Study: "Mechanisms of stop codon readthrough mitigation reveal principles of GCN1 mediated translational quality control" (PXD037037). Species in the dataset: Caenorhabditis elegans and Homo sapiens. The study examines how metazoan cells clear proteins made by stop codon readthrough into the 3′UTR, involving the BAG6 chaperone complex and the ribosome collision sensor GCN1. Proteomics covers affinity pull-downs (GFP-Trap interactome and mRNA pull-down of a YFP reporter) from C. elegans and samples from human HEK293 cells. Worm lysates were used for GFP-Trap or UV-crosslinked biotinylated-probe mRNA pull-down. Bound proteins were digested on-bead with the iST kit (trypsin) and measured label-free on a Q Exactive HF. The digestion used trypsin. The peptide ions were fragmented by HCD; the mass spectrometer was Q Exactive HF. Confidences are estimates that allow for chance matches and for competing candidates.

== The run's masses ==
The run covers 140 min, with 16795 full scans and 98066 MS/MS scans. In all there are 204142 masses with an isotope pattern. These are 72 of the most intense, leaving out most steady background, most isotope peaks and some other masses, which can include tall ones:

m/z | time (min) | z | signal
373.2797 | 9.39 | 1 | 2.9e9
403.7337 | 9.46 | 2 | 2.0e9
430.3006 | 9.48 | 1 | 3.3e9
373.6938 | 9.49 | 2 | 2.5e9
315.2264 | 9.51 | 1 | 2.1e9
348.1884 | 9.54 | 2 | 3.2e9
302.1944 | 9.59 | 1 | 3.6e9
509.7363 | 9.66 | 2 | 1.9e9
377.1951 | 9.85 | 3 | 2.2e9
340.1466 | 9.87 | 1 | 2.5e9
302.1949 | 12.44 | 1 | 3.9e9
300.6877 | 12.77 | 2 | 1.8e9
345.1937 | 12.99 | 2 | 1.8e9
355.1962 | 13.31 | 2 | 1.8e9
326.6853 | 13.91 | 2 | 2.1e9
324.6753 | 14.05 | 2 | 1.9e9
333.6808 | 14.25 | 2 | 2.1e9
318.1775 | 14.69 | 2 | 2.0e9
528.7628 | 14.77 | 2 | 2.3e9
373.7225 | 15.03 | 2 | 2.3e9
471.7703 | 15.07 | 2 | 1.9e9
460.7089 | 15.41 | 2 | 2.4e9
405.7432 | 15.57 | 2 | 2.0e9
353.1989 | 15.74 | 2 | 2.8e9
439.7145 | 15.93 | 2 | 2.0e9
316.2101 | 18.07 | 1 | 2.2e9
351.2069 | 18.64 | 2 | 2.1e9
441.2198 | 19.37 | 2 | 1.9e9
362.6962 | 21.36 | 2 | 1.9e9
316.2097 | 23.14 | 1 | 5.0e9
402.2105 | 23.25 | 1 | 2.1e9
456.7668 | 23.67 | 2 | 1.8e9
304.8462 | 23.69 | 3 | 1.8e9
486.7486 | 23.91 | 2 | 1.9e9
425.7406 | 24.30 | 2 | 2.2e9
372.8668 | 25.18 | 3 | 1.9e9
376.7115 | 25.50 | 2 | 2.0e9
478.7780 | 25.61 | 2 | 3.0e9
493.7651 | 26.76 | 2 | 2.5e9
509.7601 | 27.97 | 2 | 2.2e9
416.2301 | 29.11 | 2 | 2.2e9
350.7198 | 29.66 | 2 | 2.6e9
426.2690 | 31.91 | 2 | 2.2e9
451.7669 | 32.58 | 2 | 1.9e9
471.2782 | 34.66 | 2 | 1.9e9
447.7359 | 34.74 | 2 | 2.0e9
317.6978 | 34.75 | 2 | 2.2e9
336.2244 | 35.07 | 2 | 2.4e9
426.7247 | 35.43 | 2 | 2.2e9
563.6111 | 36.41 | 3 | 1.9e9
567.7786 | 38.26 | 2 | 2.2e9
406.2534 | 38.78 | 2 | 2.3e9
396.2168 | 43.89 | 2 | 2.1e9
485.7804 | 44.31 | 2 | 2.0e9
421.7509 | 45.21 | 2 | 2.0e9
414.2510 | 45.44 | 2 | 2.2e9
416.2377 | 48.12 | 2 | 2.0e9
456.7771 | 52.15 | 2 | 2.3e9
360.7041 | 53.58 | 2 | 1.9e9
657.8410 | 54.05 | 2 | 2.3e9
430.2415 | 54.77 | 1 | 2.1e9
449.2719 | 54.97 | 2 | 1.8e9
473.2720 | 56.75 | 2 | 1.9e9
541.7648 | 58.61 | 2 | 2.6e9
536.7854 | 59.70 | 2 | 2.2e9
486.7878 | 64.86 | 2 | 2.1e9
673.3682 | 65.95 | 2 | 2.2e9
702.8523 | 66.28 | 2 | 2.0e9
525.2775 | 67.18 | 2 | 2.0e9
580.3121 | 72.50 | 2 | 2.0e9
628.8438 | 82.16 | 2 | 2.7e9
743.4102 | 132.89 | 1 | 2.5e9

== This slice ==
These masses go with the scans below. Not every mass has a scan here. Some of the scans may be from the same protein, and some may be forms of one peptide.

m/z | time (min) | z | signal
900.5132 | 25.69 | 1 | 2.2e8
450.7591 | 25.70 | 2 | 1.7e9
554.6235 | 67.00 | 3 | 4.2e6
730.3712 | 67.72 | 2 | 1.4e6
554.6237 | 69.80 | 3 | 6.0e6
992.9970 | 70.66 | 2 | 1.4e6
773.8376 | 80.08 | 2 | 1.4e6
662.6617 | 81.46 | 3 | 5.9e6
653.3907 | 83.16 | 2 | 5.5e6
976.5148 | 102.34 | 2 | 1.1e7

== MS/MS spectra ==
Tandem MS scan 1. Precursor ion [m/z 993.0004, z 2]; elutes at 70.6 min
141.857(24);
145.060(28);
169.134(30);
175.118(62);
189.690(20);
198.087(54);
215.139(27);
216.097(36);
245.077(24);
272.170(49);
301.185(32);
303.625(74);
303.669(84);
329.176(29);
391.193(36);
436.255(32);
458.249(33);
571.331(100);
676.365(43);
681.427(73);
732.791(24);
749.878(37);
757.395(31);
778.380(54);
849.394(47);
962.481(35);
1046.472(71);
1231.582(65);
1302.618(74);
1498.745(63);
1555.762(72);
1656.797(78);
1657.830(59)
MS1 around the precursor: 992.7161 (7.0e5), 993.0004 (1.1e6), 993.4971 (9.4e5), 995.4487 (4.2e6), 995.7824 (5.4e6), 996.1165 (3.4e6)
First choice: GSAITGPVAK(+57.02)EC(+57.02)ADLWPR, probability 90%
Protein: Large ribosomal subunit protein uL14 (RPL23, P62829, Homo sapiens) (or a close relative)
Identified fragments: 145.060 (b2); 175.118 (y1); 198.087 (b3-18); 215.139 (internal IT); 216.097 (b3); 272.170 (y2); 301.185 (a4); 329.176 (b4); 458.249 (y3); 571.331 (y4); 749.878 (y12^2+); 757.395 (y6); 778.380 (y13^2+); 1046.472 (y8); 1231.582 (y9); 1302.618 (y10); 1498.745 (y12); 1555.762 (y13); 1656.797 (y14)

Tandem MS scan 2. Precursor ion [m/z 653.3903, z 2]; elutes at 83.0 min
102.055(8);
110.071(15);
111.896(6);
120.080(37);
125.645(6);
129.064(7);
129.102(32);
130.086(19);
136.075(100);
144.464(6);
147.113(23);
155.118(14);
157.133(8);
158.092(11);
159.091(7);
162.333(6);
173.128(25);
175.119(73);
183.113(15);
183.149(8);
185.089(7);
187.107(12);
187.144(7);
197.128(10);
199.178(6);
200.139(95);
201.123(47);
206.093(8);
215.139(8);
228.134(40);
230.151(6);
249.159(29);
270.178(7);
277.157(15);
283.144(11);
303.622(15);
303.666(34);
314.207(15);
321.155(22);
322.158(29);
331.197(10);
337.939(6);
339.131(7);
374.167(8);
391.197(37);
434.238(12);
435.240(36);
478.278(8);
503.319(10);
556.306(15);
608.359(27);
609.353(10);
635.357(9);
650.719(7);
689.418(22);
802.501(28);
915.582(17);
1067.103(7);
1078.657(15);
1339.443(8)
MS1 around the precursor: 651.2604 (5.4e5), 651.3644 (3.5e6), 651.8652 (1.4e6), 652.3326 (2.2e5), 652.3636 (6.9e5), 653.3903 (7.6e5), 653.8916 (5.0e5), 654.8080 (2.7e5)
First choice: NLYIISVK(+58.01)GIK, probability 70%
Protein: Large ribosomal subunit protein uL14 (RPL23, P62829, Homo sapiens), if the peptide is right
Identified fragments: 129.102 (y1-18); 130.086 (y1-17); 136.075 (immonium Y); 147.113 (y1); 200.139 (a2); 228.134 (b2); 314.207 (internal IIS); 374.167 (b3-17); 391.197 (b3); 503.319 (y4); 689.418 (y6); 802.501 (y7); 915.582 (y8); 1078.657 (y9)

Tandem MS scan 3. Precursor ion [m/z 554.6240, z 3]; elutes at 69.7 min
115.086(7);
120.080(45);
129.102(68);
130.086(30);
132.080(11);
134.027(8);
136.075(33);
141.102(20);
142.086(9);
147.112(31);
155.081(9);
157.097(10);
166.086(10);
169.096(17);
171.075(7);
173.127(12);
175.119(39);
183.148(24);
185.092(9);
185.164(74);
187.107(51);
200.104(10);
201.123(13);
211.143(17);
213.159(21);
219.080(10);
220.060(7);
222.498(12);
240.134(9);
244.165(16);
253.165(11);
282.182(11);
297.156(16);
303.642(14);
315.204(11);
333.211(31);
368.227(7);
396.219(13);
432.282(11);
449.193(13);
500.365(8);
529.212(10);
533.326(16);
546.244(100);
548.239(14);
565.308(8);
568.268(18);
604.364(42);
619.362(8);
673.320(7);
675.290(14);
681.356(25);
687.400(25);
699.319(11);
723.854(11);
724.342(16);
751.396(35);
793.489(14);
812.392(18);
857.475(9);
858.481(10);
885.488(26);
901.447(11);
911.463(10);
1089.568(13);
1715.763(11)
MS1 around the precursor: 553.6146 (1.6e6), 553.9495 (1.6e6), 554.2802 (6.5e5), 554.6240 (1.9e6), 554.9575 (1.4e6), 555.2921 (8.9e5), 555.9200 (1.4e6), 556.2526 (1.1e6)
First choice: LPAAGVGDMVM(+15.99)ATVK(+58.01)K, probability 75%
Protein: Large ribosomal subunit protein uL14 (RPL23, P62829, Homo sapiens), if the peptide is right
Identified fragments: 129.102 (y1-18); 130.086 (y1-17); 147.112 (y1); 183.148 (a2); 200.104 (internal AAG); 211.143 (b2); 240.134 (internal PAA); 282.182 (b3); 297.156 (internal PAAG); 315.204 (y2-18); 333.211 (y2); 432.282 (y3); 533.326 (y4); 568.268 (y10-18^2+); 604.364 (y5); 681.356 (b8); 687.400 (y6-64); 751.396 (y6); 812.392 (b9); 911.463 (b10)

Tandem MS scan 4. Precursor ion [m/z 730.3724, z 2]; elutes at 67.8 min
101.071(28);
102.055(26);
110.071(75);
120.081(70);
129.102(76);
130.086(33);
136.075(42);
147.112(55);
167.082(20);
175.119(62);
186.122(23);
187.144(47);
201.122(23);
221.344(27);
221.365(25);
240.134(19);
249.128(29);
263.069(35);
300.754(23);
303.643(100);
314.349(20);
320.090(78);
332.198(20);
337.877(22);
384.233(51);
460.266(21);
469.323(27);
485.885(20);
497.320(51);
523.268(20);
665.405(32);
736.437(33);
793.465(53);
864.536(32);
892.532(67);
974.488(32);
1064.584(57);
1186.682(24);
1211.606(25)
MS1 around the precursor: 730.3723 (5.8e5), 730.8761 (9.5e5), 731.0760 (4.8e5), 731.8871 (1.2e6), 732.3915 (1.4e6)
First choice: LNRLPAAGVGDM(+15.99)VM, probability 99%
Protein: Large ribosomal subunit protein uL14 (RPL23, P62829, Homo sapiens)
Identified fragments: 240.134 (internal PAA); 249.128 (y2); 320.090 (internal GDM(+15.99)); 384.233 (b3); 469.323 (a4); 497.320 (b4); 665.405 (b6); 736.437 (b7); 793.465 (b8); 864.536 (a9); 892.532 (b9); 1064.584 (b11); 1211.606 (b12)

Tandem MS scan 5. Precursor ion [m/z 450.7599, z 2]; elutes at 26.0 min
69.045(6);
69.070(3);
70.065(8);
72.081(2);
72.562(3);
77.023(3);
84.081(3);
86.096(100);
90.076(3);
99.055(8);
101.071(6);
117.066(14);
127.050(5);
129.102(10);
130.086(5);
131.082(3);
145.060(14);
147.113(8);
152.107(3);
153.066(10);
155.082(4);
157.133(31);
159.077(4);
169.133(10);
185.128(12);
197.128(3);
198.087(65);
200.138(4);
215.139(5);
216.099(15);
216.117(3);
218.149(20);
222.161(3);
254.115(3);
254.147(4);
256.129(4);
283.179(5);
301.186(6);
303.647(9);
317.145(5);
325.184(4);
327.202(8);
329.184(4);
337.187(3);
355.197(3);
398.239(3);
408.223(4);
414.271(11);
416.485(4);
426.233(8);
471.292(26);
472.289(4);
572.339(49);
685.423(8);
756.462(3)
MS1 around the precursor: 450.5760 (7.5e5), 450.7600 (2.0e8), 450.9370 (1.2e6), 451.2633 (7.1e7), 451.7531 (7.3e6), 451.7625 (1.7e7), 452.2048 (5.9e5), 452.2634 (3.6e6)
Against scan 1, the neutral mass is about 1084.48 Da lighter. Shared peaks include that scan's b2, b3 and b4. Moved by the same mass: that scan's y12 to 414.271 (y4 here), y13 to 471.292 (y5 here).
First choice: GSAITGPVAK, probability 99%
Protein: Large ribosomal subunit protein uL14 (RPL23, P62829, Homo sapiens) (or a close relative)
Identified fragments: 70.065 (immonium P); 72.081 (immonium V); 84.081 (immonium K-17); 86.096 (immonium L/I); 117.066 (a2); 127.050 (b2-18); 129.102 (y1-18); 130.086 (y1-17); 131.082 (internal SA-28); 145.060 (b2); 147.113 (y1); 155.082 (internal GP); 157.133 (internal AI-28); 159.077 (internal SA); 169.133 (internal PV-28); 185.128 (internal AI); 197.128 (internal PV); 198.087 (b3-18); 200.138 (y2-18); 215.139 (internal IT); 216.099 (b3); 218.149 (y2); 254.147 (internal GPV); 256.129 (internal TGP); 301.186 (a4); 325.184 (internal GPVA); 329.184 (b4); 355.197 (internal TGPV); 414.271 (y4); 471.292 (y5); 572.339 (y6); 685.423 (y7); 756.462 (y8)

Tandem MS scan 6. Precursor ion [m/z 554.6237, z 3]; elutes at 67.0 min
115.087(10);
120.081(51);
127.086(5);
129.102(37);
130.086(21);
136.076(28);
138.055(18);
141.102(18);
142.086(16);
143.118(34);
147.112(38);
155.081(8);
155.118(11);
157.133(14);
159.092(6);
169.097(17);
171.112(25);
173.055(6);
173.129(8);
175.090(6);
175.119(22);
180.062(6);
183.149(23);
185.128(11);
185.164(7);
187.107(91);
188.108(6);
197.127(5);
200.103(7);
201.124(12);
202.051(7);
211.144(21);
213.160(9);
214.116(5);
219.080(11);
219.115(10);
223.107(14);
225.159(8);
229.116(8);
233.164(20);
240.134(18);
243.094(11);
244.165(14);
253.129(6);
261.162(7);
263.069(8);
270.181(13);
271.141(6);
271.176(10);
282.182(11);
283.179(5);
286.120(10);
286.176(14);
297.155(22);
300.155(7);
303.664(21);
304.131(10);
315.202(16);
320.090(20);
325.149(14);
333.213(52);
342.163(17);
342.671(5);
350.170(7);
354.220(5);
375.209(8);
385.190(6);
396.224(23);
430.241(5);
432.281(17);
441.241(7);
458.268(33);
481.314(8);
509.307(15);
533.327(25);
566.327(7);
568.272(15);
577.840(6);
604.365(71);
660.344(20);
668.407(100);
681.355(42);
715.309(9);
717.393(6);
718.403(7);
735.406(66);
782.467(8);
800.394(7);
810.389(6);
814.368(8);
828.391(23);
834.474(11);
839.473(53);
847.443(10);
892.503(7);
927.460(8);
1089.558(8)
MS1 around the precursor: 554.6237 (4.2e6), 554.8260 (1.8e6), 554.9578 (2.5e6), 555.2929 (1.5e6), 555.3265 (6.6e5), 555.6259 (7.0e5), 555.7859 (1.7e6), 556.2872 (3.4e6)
First choice: LPAAGVGDM(+15.99)VMATVK(+58.01)K, probability 75%
Protein: Large ribosomal subunit protein uL14 (RPL23, P62829, Homo sapiens), if the peptide is right
Identified fragments: 129.102 (y1-18); 130.086 (y1-17); 147.112 (y1); 183.149 (a2); 200.103 (internal AAG); 211.144 (b2); 214.116 (internal GVG); 240.134 (internal PAA); 282.182 (b3); 286.120 (internal MAT-18); 297.155 (internal PAAG); 304.131 (internal MAT); 315.202 (y2-18); 320.090 (internal GDM(+15.99)); 333.213 (y2); 396.224 (internal PAAGV); 432.281 (y3); 481.314 (a6); 509.307 (b6); 533.327 (y4); 566.327 (b7); 568.272 (y10-18^2+); 604.365 (y5); 681.355 (b8); 717.393 (y6-18); 735.406 (y6); 800.394 (a9); 828.391 (b9); 834.474 (y7); 927.460 (b10); 1089.558 (y10-64)

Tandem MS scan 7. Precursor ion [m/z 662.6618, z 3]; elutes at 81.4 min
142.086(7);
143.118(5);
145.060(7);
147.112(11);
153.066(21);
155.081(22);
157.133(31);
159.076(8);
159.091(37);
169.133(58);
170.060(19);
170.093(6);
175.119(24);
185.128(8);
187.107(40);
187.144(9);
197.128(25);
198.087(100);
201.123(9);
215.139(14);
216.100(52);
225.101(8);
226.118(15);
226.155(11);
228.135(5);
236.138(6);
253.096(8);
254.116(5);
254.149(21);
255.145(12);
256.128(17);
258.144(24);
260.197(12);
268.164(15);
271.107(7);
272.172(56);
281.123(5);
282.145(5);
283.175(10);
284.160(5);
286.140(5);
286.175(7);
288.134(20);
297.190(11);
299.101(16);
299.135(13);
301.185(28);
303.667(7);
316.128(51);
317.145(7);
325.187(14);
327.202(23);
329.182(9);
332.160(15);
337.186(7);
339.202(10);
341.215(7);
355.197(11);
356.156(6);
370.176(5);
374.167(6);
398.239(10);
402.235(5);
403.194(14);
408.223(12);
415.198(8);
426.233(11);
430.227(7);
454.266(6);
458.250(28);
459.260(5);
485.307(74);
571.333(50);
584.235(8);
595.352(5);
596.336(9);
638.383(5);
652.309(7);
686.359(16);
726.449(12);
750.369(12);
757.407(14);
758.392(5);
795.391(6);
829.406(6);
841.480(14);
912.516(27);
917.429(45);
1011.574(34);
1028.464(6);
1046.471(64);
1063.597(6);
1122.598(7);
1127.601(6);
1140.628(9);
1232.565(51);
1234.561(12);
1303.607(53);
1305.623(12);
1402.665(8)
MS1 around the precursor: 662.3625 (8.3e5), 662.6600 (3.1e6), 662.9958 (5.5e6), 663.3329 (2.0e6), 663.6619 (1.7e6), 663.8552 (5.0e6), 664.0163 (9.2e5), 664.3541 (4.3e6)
Relative to scan 1, the neutral mass is about 0.98 Da heavier. Shared peaks include scan 1's b3, b4, y1, y2, y3, y4, y6 and y8. Moved by the same mass, divided by the ion's charge: that scan's y9 to 1232.565, y10 to 1303.607, y12^2+ to 750.369.
First choice: GSAITGPVAK(+58.01)EC(+57.02)ADLWPR, probability 75%
Protein: Large ribosomal subunit protein uL14 (RPL23, P62829, Homo sapiens) (or a close relative), if the peptide is right
Identified fragments: 145.060 (b2); 159.091 (immonium W); 175.119 (y1); 198.087 (b3-18); 216.100 (b3); 254.149 (internal GPV); 255.145 (y2-17); 256.128 (internal TGP); 268.164 (internal PVA); 272.172 (y2); 286.175 (y4^2+); 301.185 (a4); 325.187 (internal GPVA); 329.182 (b4); 355.197 (internal TGPV); 402.235 (a5); 415.198 (internal DLW); 430.227 (b5); 454.266 (internal PVAK(+58.01)); 458.250 (y3); 571.333 (y4); 652.309 (y10^2+); 686.359 (y5); 750.369 (y12^2+); 757.407 (y6); 829.406 (y14^2+); 917.429 (y7); 1028.464 (y8-18); 1046.471 (y8); 1232.565 (y9); 1303.607 (y10); 1402.665 (y11)

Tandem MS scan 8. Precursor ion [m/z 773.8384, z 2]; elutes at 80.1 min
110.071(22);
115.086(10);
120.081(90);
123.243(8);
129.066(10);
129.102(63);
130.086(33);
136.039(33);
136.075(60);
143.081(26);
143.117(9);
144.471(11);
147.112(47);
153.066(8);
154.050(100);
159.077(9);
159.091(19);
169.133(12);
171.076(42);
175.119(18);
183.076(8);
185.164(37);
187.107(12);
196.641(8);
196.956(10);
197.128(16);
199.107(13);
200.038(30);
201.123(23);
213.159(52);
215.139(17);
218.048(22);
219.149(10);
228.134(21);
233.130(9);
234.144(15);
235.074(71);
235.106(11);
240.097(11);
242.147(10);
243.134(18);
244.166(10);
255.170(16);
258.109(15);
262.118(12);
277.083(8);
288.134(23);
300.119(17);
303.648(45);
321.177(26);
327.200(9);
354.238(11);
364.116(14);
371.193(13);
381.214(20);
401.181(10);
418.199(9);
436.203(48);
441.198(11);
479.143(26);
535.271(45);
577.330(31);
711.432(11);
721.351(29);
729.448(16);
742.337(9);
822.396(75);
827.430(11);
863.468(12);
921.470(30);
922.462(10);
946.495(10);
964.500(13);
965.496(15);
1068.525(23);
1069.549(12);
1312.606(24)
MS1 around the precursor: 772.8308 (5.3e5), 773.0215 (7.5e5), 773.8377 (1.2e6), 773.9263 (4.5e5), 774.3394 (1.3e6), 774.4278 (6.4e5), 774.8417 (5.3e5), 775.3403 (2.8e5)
First choice: SM(+15.99)EDFVTWVDSSK, probability 99%
Protein: U3 small nucleolar ribonucleoprotein protein IMP3 (IMP3, Q9NV31, Homo sapiens)
Identified fragments: 120.081 (immonium F); 129.102 (y1-18); 130.086 (y1-17); 147.112 (y1); 159.091 (immonium W); 171.076 (b2-64); 234.144 (y2); 235.074 (b2); 300.119 (b3-64); 321.177 (y3); 364.116 (b3); 401.181 (internal WVD); 418.199 (y4-18); 436.203 (y4); 479.143 (b4); 535.271 (y5); 721.351 (y6); 822.396 (y7); 921.470 (y8); 1068.525 (y9); 1312.606 (y11)

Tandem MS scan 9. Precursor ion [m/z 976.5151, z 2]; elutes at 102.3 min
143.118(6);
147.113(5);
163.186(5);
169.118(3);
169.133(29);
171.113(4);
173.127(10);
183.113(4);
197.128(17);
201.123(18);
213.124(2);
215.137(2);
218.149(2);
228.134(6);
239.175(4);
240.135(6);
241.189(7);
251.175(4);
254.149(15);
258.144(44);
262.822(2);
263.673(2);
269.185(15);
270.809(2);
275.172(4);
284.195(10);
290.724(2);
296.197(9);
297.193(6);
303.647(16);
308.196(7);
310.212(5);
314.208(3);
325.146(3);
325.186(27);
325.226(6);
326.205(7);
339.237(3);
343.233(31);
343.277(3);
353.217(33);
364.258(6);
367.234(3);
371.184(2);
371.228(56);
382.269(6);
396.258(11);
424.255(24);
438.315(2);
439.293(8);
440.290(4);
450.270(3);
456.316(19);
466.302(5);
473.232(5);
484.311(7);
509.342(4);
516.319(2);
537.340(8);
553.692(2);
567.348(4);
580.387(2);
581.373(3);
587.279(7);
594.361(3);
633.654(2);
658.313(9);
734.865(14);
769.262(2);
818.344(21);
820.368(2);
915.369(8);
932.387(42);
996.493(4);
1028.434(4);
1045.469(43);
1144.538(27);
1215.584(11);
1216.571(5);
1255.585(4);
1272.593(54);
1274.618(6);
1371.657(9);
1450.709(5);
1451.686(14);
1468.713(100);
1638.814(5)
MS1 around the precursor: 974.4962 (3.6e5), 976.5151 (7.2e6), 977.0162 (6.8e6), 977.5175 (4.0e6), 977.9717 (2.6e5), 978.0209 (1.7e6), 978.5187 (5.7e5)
First choice: ISLGLPVGAVINC(+57.02)AD(-18.01)NTGAK, probability 85%
Protein: Large ribosomal subunit protein uL14 (RPL23, P62829, Homo sapiens)
Identified fragments: 143.118 (internal LG-28); 147.113 (y1); 169.133 (internal PV-28); 171.113 (internal LG); 173.127 (a2); 183.113 (b2-18); 197.128 (internal PV); 201.123 (b2); 218.149 (y2); 228.134 (internal IN); 254.149 (internal PVG); 258.144 (y3-17); 275.172 (y3); 284.195 (internal LGL); 296.197 (b3-18); 310.212 (internal LPV); 314.208 (b3); 325.186 (internal PVGA); 343.233 (a4); 353.217 (b4-18); 367.234 (internal GLPV); 371.228 (b4); 424.255 (internal PVGAV); 456.316 (a5); 466.302 (b5-18); 473.232 (y5-17); 484.311 (b5); 537.340 (internal PVGAVI); 581.373 (b6); 587.279 (y6); 658.313 (y7); 734.865 (y15^2+); 818.344 (y8); 915.369 (y9-17); 932.387 (y9); 1028.434 (y10-17); 1045.469 (y10); 1144.538 (y11); 1215.584 (y12); 1255.585 (y13-17); 1272.593 (y13); 1371.657 (y14); 1450.709 (y15-18); 1451.686 (y15-17); 1468.713 (y15); 1638.814 (y17)

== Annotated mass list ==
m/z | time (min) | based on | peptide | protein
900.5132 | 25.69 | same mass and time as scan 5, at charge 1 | GSAITGPVAK | RPL23 (or a close relative)
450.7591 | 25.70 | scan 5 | GSAITGPVAK | RPL23 (or a close relative)
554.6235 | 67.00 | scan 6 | LPAAGVGDM(+15.99)VMATVK(+58.01)K (uncertain) | RPL23, if the peptide is right
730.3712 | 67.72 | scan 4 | LNRLPAAGVGDM(+15.99)VM | RPL23
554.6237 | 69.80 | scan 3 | LPAAGVGDMVM(+15.99)ATVK(+58.01)K (uncertain) | RPL23, if the peptide is right
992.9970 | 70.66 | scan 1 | GSAITGPVAK(+57.02)EC(+57.02)ADLWPR | RPL23 (or a close relative)
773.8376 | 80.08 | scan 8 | SM(+15.99)EDFVTWVDSSK | IMP3
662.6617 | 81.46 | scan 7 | GSAITGPVAK(+58.01)EC(+57.02)ADLWPR (uncertain) | RPL23 (or a close relative), if the peptide is right
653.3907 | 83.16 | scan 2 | NLYIISVK(+58.01)GIK (uncertain) | RPL23, if the peptide is right
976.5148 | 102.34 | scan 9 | ISLGLPVGAVINC(+57.02)AD(-18.01)NTGAK | RPL23

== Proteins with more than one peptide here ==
- Scans 1, 4, 5 and 9: 4 peptides of Large ribosomal subunit protein uL14 (RPL23, P62829, Homo sapiens). These scans cover residues 16-35, 49-62 and 114-131 of its 140 residues. 2 of the peptides could also come from a close relative. Scans 2, 3, 6 and 7 may belong here too.